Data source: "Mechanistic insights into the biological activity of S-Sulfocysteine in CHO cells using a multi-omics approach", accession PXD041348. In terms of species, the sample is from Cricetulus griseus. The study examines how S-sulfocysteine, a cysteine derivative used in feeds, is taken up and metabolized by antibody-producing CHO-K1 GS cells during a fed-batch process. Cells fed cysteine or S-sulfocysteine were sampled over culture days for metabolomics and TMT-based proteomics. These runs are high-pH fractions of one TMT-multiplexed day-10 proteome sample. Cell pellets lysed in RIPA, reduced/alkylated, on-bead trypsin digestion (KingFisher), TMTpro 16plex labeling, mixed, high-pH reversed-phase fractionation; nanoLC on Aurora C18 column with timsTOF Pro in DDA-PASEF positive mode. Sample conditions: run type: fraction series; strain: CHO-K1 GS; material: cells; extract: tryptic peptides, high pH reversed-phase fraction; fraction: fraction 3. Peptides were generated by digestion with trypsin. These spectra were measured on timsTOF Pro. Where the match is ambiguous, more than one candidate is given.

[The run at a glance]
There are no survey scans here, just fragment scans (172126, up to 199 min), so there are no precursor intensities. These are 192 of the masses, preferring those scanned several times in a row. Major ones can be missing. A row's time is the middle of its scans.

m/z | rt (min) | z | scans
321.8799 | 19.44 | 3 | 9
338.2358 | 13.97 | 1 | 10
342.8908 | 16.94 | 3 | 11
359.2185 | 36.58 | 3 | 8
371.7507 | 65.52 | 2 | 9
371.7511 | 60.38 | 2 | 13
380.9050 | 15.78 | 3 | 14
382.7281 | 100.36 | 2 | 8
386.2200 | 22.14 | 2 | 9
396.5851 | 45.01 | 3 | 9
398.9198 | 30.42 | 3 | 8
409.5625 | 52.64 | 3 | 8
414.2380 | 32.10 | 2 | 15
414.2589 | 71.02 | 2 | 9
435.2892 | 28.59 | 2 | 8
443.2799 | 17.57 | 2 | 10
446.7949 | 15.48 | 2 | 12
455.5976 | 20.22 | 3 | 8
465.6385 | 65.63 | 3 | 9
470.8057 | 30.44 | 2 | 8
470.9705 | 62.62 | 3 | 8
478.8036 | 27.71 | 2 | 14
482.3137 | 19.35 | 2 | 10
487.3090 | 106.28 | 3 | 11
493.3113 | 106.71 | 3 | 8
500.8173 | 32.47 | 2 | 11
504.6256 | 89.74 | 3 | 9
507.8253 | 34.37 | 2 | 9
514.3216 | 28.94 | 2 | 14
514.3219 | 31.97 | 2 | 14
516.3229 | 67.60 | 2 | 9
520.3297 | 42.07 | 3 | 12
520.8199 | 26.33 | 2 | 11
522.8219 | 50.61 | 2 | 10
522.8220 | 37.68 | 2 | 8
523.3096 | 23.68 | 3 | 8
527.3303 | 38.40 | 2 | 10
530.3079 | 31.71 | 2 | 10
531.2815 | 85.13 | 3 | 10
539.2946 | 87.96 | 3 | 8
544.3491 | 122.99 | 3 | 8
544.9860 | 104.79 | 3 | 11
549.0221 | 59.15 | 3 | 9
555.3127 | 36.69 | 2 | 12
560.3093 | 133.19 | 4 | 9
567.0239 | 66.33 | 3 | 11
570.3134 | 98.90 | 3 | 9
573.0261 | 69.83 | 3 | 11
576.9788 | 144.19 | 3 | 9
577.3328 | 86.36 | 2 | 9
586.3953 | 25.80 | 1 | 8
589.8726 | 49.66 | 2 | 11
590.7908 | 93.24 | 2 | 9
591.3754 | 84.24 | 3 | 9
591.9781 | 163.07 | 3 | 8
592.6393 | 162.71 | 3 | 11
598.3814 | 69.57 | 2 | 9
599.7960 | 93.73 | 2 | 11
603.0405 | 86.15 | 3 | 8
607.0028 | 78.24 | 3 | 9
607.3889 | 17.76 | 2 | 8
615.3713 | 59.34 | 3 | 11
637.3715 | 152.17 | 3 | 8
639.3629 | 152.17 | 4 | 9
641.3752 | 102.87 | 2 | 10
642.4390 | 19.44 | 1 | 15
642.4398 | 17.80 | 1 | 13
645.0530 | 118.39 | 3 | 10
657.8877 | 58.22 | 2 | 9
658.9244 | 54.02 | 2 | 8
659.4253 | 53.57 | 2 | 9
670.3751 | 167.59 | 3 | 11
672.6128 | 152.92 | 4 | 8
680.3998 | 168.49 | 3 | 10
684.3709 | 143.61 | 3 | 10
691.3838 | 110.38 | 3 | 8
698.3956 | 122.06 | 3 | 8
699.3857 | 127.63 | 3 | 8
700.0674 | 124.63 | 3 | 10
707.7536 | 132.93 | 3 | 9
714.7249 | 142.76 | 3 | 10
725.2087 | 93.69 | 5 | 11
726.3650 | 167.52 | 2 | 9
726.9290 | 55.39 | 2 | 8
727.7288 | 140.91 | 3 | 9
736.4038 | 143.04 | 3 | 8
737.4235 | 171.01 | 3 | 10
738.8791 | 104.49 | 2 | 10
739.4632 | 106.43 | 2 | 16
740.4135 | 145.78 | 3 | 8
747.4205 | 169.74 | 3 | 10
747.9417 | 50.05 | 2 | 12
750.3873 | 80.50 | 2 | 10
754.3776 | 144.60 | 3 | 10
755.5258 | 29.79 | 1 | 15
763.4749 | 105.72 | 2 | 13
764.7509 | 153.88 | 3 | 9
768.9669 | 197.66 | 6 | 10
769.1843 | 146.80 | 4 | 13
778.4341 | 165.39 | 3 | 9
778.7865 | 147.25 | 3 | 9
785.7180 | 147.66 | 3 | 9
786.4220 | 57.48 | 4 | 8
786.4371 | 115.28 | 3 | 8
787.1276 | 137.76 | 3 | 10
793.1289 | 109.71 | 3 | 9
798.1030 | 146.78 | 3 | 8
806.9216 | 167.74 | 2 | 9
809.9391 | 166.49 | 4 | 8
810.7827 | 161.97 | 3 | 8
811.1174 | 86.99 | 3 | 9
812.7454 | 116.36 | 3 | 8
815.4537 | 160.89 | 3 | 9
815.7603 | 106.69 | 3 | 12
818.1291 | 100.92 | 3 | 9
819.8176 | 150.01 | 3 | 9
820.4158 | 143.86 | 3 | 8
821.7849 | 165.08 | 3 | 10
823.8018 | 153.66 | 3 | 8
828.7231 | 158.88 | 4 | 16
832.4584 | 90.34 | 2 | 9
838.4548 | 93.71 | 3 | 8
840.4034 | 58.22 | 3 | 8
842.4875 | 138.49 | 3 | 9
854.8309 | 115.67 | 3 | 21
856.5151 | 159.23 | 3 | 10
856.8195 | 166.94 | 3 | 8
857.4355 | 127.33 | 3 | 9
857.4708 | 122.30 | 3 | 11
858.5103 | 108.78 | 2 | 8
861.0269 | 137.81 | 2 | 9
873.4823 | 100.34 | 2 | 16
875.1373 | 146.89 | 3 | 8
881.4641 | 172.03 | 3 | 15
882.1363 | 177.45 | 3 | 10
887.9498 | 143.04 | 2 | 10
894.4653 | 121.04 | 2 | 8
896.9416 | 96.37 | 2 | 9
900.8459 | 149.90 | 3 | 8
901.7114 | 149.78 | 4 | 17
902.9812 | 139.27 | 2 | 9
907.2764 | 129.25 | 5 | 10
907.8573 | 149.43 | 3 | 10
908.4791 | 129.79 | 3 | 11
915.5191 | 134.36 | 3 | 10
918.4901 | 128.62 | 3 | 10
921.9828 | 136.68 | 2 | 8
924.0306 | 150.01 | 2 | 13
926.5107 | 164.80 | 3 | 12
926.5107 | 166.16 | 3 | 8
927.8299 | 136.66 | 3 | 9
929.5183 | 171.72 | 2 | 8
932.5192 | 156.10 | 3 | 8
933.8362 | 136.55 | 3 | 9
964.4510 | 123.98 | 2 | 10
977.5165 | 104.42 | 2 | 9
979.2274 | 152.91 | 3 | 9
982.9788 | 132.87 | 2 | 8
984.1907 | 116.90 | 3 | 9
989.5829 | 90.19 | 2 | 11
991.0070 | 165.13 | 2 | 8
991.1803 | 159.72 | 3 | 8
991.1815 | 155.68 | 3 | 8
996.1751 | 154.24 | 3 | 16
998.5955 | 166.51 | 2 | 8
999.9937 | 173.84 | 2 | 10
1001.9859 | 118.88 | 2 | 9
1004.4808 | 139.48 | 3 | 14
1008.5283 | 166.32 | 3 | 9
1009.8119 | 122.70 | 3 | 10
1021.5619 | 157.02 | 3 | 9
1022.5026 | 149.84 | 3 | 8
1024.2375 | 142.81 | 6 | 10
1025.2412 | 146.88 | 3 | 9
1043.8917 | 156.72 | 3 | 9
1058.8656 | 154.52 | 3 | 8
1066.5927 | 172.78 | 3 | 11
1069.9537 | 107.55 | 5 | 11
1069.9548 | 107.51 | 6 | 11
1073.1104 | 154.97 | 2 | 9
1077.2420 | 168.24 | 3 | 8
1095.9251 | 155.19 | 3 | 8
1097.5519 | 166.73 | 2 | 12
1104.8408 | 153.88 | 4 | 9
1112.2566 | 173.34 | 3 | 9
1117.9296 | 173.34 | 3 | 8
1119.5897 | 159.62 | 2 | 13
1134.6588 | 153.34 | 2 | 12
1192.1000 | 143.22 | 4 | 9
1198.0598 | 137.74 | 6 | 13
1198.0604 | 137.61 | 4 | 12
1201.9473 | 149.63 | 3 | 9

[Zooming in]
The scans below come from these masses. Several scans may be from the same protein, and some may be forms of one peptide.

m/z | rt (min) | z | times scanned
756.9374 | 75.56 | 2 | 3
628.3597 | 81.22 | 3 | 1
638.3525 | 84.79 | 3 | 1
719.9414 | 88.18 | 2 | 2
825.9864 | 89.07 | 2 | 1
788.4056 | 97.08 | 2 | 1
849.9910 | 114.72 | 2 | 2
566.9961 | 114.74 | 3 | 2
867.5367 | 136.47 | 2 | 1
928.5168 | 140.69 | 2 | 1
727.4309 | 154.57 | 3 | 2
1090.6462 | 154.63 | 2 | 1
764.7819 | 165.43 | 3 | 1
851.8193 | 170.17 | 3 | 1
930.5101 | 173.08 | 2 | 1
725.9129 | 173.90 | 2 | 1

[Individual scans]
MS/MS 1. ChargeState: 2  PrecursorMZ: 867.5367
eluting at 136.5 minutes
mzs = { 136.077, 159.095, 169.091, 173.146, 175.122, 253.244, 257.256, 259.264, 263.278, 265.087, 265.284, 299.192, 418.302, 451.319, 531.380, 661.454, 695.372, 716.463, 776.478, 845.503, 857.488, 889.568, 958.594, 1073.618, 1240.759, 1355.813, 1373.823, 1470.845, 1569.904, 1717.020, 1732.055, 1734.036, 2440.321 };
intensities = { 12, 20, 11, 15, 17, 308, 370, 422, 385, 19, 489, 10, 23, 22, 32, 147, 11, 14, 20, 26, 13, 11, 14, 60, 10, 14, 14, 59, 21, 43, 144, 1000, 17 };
Plausible peptides:
#1 (tmtpro)-LLGQELDPLK(tmtpro) (0.90)
Protein: Kynurenine--oxoglutarate transaminase 1 (Kyat1, A0A8C2N2L0)
Annotation:
451.319 y1
661.454 y3
776.478 y4
889.568 y5
418.302 b1
531.380 b2
716.463 b4
845.503 b5
958.594 b6
1073.618 b7

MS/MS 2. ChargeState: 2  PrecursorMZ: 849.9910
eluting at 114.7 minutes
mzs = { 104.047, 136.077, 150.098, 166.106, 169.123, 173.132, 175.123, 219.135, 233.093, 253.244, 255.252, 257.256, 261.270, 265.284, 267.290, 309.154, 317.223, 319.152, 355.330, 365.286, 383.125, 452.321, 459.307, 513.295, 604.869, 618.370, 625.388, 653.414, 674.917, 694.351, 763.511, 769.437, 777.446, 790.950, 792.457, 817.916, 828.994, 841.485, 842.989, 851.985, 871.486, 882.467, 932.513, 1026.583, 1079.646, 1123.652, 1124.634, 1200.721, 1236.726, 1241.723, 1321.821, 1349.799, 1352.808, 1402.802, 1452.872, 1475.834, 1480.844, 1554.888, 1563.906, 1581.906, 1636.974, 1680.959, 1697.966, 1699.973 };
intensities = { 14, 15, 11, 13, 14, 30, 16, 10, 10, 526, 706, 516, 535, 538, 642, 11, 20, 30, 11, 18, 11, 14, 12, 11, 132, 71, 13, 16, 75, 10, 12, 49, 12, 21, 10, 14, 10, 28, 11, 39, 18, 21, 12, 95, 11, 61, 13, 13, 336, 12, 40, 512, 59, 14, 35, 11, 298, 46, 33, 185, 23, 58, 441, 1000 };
Plausible peptides:
#1 (tmtpro)-K(tmtpro)C(cam)EPIIMTV (0.98)
Protein: Coronin (Coro1c, G3HI96)
Annotation:
219.135 y2
1026.583 b3
1123.652 b4
1236.726 b5
1349.799 b6
1480.844 b7
1581.906 b8
1563.906 b8-18
1321.821 a6
841.485 precursor-17(2+)

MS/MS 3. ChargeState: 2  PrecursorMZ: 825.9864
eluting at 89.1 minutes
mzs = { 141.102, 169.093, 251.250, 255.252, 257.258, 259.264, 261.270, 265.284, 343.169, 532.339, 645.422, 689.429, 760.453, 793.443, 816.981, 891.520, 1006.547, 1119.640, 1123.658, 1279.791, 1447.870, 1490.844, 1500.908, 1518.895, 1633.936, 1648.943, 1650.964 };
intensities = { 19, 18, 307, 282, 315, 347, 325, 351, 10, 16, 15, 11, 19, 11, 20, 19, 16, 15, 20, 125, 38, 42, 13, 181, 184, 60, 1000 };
Plausible peptides:
#1 (tmtpro)-NILDSK(tmtpro)PAAN (0.90)
Protein: Coronin (Coro1c, G3HI96)
Annotation:
891.520 y6
1006.547 y7
1119.640 y8
532.339 b2
645.422 b3
760.453 b4
1279.791 b6
1447.870 b8
1518.895 b9
1500.908 b9-18
816.981 precursor-18(2+)
1650.964 precursor

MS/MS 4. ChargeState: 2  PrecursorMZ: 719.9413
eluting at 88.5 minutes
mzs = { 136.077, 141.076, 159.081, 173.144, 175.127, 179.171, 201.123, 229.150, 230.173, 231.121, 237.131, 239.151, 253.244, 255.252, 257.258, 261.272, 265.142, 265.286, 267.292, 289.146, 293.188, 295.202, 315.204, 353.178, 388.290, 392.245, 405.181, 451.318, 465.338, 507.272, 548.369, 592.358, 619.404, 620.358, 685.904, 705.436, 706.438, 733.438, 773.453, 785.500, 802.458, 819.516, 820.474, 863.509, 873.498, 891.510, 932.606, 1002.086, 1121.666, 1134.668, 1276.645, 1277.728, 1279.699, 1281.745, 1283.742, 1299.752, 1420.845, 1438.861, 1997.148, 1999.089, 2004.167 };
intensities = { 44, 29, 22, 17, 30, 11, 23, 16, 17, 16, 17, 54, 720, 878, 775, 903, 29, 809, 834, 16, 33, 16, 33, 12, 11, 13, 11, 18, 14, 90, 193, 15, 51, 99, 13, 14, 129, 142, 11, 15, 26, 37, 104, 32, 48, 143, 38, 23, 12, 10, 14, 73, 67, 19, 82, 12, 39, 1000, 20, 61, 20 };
Plausible peptides:
#1 (tmtpro)-SDLISAPK(tmtpro) (0.90)
Protein: Coronin (Coro1c, G3HI96)
Annotation:
451.318 y1
548.369 y2
619.404 y3
706.438 y4
819.516 y5
932.606 y6
392.245 b1
507.272 b2
620.358 b3
733.438 b4
820.474 b5
891.510 b6
802.458 b5-18
873.498 b6-18
592.358 a3
863.509 a6
1438.861 precursor

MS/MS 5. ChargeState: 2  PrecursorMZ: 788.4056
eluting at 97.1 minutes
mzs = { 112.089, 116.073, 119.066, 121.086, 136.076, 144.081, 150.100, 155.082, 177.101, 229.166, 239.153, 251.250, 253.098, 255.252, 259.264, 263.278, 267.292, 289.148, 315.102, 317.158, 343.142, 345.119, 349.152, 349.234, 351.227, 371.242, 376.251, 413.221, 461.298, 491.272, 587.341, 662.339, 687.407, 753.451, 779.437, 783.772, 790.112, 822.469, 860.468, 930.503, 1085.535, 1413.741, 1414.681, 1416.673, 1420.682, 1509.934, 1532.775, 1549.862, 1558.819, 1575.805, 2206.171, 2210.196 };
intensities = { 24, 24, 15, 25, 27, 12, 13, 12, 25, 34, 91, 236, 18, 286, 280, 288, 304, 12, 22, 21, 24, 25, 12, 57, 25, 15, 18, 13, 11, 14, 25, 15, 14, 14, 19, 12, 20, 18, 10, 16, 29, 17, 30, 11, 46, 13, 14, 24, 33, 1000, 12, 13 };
Plausible peptides:
#1 (tmtpro)-ADGNVFTTGFSR (0.40)
#2 anything else (0.60)
Protein: Coronin (Coro1c, G3HI96), if the peptide is right
Annotation:
1085.535 y10
376.251 b1
491.272 b2
662.339 b4
1575.805 precursor

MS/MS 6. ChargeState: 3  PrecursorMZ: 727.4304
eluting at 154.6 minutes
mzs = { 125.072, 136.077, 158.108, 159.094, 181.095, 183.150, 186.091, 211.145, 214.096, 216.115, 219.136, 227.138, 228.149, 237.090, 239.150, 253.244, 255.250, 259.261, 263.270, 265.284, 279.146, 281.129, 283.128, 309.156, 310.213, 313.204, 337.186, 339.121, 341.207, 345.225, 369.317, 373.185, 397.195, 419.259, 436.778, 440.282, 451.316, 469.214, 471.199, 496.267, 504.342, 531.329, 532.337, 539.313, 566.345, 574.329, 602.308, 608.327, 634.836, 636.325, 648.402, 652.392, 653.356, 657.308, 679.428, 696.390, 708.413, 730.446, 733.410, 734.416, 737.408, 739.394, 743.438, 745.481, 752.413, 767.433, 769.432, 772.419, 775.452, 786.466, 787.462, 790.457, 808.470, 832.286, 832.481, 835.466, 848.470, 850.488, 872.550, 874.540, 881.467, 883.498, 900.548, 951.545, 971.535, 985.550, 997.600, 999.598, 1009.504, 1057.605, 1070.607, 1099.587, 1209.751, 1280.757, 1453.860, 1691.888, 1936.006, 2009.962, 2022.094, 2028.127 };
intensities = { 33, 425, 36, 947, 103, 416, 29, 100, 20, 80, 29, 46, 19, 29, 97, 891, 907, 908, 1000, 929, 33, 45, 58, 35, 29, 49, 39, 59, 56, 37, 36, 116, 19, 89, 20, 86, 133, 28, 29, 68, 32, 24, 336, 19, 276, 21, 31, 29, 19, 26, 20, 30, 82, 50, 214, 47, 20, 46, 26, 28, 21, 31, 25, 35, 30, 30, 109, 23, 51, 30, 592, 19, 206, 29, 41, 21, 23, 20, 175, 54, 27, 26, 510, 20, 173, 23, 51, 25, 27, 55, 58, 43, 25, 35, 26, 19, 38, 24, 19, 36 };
Plausible peptides:
#1 (tmtpro)-NLPTGIPIVYELDK(tmtpro) (0.99)
Protein: Phosphoglycerate mutase (Pgam1, A0A8C2QCM0)
Annotation:
451.316 y1
566.345 y2
679.428 y3
808.470 y4
971.535 y5
1070.607 y6
1280.757 y8
419.259 b1
532.337 b2
730.446 b4
787.462 b5
900.548 b6
997.600 b7
1209.751 b9
790.457 y4-18
767.433 y11-18(2+)
504.342 a2
872.550 a6
310.213 int PIV
136.077 immonium Y

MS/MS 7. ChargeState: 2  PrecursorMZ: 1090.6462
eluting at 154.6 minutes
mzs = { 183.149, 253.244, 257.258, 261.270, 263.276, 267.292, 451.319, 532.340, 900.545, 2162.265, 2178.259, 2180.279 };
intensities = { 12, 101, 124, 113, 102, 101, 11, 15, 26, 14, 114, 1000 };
Same neutral mass as scan 6, in a different charge state and at about the same time. The peaks in common include that scan's b2, b6 and y1.
Plausible peptides:
#1 (tmtpro)-NLPTGIPIVYELDK(tmtpro) (0.60)
#2 anything else (0.40)
Protein: Phosphoglycerate mutase (Pgam1, A0A8C2QCM0), if the peptide is right
Annotation:
451.319 y1
532.340 b2
900.545 b6
2180.279 precursor

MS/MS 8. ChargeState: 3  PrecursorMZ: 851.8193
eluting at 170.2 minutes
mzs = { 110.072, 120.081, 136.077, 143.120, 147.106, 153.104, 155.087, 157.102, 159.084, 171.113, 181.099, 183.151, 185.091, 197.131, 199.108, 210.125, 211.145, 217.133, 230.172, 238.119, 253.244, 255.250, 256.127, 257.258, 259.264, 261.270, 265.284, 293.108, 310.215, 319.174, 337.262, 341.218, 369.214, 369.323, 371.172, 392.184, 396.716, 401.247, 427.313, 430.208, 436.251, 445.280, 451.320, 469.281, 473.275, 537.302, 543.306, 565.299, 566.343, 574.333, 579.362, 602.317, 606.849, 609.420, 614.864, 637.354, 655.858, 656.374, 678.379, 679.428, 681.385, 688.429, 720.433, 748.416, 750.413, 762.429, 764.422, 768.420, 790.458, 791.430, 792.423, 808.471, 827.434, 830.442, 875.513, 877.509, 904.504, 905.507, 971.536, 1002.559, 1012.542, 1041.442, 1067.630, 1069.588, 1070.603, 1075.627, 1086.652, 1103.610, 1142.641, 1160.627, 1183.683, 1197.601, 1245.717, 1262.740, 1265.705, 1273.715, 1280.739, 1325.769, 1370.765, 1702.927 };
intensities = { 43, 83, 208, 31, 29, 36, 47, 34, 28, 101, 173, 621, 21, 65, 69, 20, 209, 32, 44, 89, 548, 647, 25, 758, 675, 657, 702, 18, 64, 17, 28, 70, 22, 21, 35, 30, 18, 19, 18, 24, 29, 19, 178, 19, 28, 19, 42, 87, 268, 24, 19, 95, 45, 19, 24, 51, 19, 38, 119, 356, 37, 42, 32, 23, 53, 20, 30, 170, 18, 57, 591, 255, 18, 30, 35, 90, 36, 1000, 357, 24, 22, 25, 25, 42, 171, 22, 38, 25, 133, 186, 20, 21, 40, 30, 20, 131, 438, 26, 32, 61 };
Against scan 6, the neutral mass is about 373.17 Da heavier. Recurring here: scan 6's y1, y2, y3, y4, y5, y6 and y8. Moved by the same mass: scan 6's b1 to 792.423 (b4 here), b2 to 905.507 (b5 here), b4 to 1103.610 (b7 here), b5 to 1160.627 (b8 here), b6 to 1273.715 (b9 here).
Plausible peptides:
#1 (tmtpro)-MELNLPTGIPIVYELDK(tmtpro) (0.99)
Protein: Phosphoglycerate mutase (Pgam1, A0A8C2QCM0)
Annotation:
451.320 y1
566.343 y2
679.428 y3
808.471 y4
971.536 y5
1070.603 y6
1183.683 y7
1280.739 y8
436.251 b1
565.299 b2
678.379 b3
792.423 b4
905.507 b5
1002.559 b6
1103.610 b7
1160.627 b8
1273.715 b9
1370.765 b10
790.458 y4-18
1262.740 y8-18
537.302 a2
877.509 a5
1245.717 a9
238.119 int PTG-18
256.127 int PTG
341.218 int LNL
369.214 int LPTG
392.184 int VYE
473.275 int PIVY
602.317 int PIVYE
136.077 immonium Y

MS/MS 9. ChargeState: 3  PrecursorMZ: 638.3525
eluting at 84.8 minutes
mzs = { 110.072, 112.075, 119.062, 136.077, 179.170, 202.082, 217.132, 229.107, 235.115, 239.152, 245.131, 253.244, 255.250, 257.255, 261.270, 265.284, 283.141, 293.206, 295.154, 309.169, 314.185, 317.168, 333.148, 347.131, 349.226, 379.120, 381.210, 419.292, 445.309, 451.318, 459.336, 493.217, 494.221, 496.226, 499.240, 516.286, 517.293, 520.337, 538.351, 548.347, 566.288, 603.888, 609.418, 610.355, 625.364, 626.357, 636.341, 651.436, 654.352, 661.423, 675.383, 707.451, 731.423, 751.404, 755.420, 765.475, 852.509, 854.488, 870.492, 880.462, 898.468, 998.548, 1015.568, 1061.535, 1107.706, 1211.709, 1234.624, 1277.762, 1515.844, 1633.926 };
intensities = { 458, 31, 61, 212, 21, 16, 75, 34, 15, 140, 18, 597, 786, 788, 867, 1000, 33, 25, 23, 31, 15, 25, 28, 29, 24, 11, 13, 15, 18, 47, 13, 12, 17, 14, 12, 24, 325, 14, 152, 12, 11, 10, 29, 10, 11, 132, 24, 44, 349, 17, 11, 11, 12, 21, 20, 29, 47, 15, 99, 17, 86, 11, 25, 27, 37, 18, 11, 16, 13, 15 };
Plausible peptides:
#1 (tmtpro)-PDHPFYSNISK(tmtpro) (0.99)
Protein: Phosphoglycerate mutase (Pgam1, A0A8C2QCM0)
Annotation:
451.318 y1
538.351 y2
651.436 y3
765.475 y4
852.509 y5
1015.568 y6
517.293 b2
654.352 b3
751.404 b4
898.468 b5
1061.535 b6
520.337 y2-18
998.548 y6-17
636.341 b3-18
880.462 b5-18
626.357 a3
110.072 immonium H
136.077 immonium Y

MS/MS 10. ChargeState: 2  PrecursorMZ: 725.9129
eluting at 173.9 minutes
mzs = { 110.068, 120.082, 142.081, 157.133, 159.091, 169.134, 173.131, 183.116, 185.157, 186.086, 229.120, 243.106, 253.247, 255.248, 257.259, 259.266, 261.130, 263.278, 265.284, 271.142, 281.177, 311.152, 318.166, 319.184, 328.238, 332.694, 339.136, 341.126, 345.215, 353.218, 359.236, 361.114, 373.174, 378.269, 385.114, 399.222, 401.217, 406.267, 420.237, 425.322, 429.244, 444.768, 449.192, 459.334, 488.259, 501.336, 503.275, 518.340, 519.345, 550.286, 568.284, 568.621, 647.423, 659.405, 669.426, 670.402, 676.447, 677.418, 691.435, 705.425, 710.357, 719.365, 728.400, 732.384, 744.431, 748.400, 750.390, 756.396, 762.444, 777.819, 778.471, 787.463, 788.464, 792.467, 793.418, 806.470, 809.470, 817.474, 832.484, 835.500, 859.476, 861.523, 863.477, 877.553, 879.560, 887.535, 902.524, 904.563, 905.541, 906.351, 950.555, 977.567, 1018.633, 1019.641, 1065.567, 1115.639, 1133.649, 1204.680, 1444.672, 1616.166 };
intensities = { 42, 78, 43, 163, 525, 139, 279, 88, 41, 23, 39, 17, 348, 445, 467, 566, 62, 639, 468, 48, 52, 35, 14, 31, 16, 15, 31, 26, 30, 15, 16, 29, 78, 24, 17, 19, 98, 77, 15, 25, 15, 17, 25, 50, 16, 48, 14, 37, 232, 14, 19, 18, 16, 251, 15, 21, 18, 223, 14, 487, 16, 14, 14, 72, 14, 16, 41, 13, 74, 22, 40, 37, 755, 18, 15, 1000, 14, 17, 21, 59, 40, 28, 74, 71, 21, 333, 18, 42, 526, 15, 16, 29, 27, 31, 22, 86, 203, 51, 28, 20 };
Plausible peptides:
#1 (tmtpro)-TLWTVLDAID (0.99)
Protein: Phosphoglycerate mutase (Pgam1, A0A8C2QCM0)
Annotation:
318.166 y3
406.267 b1
519.345 b2
705.425 b3
806.470 b4
905.541 b5
1018.633 b6
1133.649 b7
1204.680 b8
229.120 y2-18
501.336 b2-18
788.464 b4-18
887.535 b5-18
1115.639 b7-18
378.269 a1
399.222 int VLDA
401.217 int LWT
159.091 immonium W
1019.641 b6+i

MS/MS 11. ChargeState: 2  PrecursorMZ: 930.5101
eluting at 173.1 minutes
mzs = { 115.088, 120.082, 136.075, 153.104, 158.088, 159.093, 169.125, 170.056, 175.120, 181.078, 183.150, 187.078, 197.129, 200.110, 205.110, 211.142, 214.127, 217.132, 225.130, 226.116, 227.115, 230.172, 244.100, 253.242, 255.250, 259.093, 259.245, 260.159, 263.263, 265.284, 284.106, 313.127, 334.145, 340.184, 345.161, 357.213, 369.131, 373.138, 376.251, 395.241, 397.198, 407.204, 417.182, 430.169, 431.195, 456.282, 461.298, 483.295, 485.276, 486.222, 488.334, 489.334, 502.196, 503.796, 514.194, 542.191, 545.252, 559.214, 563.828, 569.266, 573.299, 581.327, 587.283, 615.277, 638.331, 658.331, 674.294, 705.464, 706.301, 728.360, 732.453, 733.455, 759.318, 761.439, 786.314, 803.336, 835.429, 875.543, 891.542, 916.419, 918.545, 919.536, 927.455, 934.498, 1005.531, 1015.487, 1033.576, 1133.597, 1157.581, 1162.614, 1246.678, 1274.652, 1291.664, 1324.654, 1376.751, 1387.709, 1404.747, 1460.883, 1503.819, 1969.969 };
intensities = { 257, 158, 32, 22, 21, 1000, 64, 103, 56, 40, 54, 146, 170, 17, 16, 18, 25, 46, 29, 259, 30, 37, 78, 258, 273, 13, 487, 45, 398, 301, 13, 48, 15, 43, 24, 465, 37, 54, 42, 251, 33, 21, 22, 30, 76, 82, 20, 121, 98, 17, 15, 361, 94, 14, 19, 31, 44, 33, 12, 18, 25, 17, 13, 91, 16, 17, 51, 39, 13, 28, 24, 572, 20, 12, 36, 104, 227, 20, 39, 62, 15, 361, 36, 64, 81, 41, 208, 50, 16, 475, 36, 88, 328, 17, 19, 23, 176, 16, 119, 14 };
Plausible peptides:
#1 (tmtpro)-ALPFWNEEIVPQI (0.99)
Protein: Phosphoglycerate mutase (Pgam1, A0A8C2QCM0)
Annotation:
260.159 y2
357.213 y3
456.282 y4
1274.652 y10
376.251 b1
489.334 b2
733.455 b4
919.536 b5
1033.576 b6
1162.614 b7
1291.664 b8
1404.747 b9
1503.819 b10
340.184 y3-17
1387.709 b9-17
705.464 a4
891.542 a5
1376.751 a9
183.150 int LP-28
197.129 int VP
211.142 int LP
259.093 int EE
373.138 int NEE
430.169 int WNE
486.222 int NEEI
545.252 int PFWN
559.214 int WNEE
674.294 int PFWNE
803.336 int PFWNEE
120.082 immonium F
159.093 immonium W

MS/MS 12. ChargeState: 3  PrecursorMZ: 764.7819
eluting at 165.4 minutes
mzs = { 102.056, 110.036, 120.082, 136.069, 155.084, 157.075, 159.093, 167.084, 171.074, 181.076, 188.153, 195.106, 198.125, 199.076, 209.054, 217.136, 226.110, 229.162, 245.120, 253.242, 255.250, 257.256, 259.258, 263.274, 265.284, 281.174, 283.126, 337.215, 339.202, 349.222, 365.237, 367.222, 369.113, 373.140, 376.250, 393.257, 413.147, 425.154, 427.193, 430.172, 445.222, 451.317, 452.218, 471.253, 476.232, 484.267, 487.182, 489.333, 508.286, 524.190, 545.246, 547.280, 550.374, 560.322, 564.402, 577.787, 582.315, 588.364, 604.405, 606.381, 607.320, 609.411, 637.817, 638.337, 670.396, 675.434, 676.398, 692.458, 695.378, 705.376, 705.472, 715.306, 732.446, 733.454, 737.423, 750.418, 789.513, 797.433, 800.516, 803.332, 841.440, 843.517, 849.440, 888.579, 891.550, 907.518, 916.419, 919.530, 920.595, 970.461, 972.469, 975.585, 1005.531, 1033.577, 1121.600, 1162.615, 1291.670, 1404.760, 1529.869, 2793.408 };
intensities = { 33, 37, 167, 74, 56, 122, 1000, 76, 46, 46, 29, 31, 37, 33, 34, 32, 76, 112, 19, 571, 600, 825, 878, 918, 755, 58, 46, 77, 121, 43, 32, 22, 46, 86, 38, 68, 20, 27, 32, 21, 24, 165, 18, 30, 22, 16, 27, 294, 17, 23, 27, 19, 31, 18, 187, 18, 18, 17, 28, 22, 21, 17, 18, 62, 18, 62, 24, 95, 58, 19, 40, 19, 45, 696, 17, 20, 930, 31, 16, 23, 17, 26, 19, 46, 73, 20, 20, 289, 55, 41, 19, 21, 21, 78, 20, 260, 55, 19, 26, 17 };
Compared with scan 11, this peptide measures about 432.32 Da heavier. Shared peaks include that scan's b1, b2, b4, b5, b6, b7 and b8. Shifted by that mass: that scan's y3 to 789.513 (y4 here).
Plausible peptides:
#1 (tmtpro)-ALPFWNEEIVPQIK(tmtpro) (0.99)
Protein: Phosphoglycerate mutase (Pgam1, A0A8C2QCM0)
Annotation:
451.317 y1
564.402 y2
692.458 y3
789.513 y4
888.579 y5
376.250 b1
489.333 b2
733.454 b4
919.530 b5
1033.577 b6
1162.615 b7
1291.670 b8
675.434 y3-17
339.202 int PQI
430.172 int WNE
545.246 int PFWN
803.332 int PFWNEE
102.056 immonium E
120.082 immonium F
159.093 immonium W

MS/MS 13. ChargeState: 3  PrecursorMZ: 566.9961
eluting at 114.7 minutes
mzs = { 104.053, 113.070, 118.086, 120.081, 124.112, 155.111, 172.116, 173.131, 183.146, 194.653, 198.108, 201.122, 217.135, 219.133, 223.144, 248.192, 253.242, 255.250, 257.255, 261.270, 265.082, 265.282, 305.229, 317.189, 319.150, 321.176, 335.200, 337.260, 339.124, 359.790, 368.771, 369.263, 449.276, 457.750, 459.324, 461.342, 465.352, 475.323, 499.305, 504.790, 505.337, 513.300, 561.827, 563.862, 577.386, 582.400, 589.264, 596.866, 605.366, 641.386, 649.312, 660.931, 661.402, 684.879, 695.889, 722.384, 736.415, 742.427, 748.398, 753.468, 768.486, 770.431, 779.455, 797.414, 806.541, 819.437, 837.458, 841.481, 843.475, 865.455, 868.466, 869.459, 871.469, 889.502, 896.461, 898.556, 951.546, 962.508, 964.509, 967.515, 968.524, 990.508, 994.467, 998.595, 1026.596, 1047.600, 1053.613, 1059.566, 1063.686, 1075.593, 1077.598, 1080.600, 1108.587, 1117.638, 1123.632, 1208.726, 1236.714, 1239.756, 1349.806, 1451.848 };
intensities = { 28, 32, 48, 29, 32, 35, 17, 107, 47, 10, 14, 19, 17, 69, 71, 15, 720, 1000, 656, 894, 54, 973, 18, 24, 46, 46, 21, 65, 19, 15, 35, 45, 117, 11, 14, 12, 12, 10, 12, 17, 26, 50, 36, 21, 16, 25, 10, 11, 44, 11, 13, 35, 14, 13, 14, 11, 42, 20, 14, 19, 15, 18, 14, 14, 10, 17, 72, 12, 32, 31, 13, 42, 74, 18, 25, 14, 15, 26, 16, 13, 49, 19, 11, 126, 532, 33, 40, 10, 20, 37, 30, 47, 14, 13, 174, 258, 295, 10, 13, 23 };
Same neutral mass as scan 2, in a different charge state and at about the same time. The peaks in common include that scan's b3, b4, b5, b6 and y2.
Plausible peptides:
#1 (tmtpro)-K(tmtpro)C(cam)EPIIMTV (0.99)
Protein: Coronin (Coro1c, G3HI96)
Annotation:
118.086 y1
219.133 y2
369.263 b1(2+)
449.276 b2(2+)
1026.596 b3
1123.632 b4
1236.714 b5
1349.806 b6
201.122 y2-18
504.790 b3-18(2+)
998.595 a3
1208.726 a5
104.053 immonium M

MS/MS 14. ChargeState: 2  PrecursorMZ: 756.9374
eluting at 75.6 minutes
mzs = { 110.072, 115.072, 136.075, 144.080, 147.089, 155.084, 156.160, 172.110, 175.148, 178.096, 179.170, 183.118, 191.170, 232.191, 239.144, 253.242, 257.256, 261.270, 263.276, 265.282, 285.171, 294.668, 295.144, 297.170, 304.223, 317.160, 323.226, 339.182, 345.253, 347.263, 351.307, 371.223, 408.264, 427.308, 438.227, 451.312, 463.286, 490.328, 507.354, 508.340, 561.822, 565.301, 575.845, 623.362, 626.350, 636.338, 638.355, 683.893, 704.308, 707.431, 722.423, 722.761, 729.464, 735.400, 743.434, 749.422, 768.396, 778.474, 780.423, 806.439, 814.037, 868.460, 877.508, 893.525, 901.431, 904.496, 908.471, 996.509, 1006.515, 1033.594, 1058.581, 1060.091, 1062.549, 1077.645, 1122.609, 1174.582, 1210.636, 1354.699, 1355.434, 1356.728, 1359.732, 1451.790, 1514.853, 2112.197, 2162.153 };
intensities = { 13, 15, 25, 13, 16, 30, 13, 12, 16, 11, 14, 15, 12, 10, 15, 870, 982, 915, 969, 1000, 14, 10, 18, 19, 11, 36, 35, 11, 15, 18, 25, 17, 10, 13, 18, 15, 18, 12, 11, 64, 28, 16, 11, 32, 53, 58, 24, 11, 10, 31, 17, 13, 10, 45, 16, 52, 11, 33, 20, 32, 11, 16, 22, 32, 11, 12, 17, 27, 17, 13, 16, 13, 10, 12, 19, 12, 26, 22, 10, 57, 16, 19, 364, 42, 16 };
Plausible peptides:
#1 (tmtpro)-MEAVAAQGK(tmtpro) (0.65)
#2 anything else (0.35)
Protein: Phosphoglycerate mutase (Pgam1, A0A8C2QCM0), if the peptide is right
Annotation:
451.312 y1
508.340 y2
707.431 y4
778.474 y5
565.301 b2
636.338 b3
735.400 b4
806.439 b5
1062.549 b8
490.328 y2-18
408.264 a1

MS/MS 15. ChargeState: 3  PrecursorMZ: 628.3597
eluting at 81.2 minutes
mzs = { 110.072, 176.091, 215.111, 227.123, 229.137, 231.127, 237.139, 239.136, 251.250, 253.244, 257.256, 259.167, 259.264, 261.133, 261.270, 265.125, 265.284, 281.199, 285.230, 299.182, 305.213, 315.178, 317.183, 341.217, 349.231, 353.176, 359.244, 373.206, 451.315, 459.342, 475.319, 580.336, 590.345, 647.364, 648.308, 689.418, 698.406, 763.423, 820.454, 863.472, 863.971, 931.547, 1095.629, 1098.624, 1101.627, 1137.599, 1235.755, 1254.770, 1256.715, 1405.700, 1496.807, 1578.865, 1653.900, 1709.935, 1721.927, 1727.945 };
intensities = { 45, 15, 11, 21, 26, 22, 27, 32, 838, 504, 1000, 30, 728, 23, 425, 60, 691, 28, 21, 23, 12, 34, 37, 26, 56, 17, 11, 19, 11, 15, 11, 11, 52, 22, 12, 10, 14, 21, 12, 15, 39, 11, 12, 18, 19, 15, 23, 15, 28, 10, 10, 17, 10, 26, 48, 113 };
Plausible peptides:
#1 (tmtpro)-GLDVNK(tmtpro)C(cam)EIAR (0.90)
Protein: Coronin (Coro1c, G3HI96)
Annotation:
359.244 y3
648.308 y5
647.364 y8(2+)
475.319 b2
590.345 b3
689.418 b4
1235.755 b6
698.406 b7(2+)
305.213 cleaved tag

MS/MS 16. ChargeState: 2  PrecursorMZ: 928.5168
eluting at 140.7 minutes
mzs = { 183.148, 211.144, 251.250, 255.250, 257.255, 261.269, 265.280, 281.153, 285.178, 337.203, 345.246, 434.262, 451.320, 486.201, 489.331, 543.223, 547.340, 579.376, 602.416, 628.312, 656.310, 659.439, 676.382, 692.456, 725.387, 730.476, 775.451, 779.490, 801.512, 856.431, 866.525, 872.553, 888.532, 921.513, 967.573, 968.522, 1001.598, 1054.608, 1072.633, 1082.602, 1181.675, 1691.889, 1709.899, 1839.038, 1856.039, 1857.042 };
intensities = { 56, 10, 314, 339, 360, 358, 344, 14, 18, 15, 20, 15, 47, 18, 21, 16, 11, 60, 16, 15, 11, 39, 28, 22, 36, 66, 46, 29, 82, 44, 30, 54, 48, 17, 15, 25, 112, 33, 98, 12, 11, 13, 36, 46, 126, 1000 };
Plausible peptides: unknown
Some peaks fit a peptide that may have been co-isolated: (tmtpro)-AILGAAAEAPLC(cam)DGLSTSSLQK(tmtpro) [z=3] - y1 451.320, y2 579.376, b3 602.416, b4 659.439, b5 730.476, y4 779.490, b6 801.512, y5 866.525, b7 872.553, y6 967.573, b8 1001.598, y7 1054.608, b9 1072.633, y13 1709.899

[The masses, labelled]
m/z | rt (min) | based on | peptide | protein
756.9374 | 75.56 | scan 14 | (tmtpro)-MEAVAAQGK(tmtpro) (uncertain) | Pgam1, if the peptide is right
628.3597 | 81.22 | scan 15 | (tmtpro)-GLDVNK(tmtpro)C(cam)EIAR | Coro1c
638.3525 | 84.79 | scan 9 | (tmtpro)-PDHPFYSNISK(tmtpro) | Pgam1
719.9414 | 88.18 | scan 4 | (tmtpro)-SDLISAPK(tmtpro) | Coro1c
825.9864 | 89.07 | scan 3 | (tmtpro)-NILDSK(tmtpro)PAAN | Coro1c
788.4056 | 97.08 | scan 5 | (tmtpro)-ADGNVFTTGFSR (only a guess) | Coro1c, if the peptide is right
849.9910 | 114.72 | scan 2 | (tmtpro)-K(tmtpro)C(cam)EPIIMTV | Coro1c
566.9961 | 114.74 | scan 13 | (tmtpro)-K(tmtpro)C(cam)EPIIMTV | Coro1c
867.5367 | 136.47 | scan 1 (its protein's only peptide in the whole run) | (tmtpro)-LLGQELDPLK(tmtpro) | Kyat1 (rests on one peptide)
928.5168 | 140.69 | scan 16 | unknown | -
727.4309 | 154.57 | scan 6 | (tmtpro)-NLPTGIPIVYELDK(tmtpro) | Pgam1
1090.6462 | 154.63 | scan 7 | (tmtpro)-NLPTGIPIVYELDK(tmtpro) (uncertain) | Pgam1, if the peptide is right
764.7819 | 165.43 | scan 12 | (tmtpro)-ALPFWNEEIVPQIK(tmtpro) | Pgam1
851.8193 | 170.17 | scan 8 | (tmtpro)-MELNLPTGIPIVYELDK(tmtpro) | Pgam1
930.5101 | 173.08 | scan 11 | (tmtpro)-ALPFWNEEIVPQI | Pgam1
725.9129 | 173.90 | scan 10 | (tmtpro)-TLWTVLDAID | Pgam1

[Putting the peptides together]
- Scans 2, 3, 4, 13 and 15: 4 peptides of Coronin (Coro1c, G3HI96). These scans cover residues 324-334, 342-350, 408-417 and 420-427 of its 474 residues. Scan 5 may belong here too.
- Scans 6, 8, 9, 10, 11 and 12: 6 peptides of Phosphoglycerate mutase (Pgam1, A0A8C2QCM0). These scans cover residues 66-75, 128-138, 163-176 and 206-222 of its 254 residues. Scans 7 and 14 may belong here too.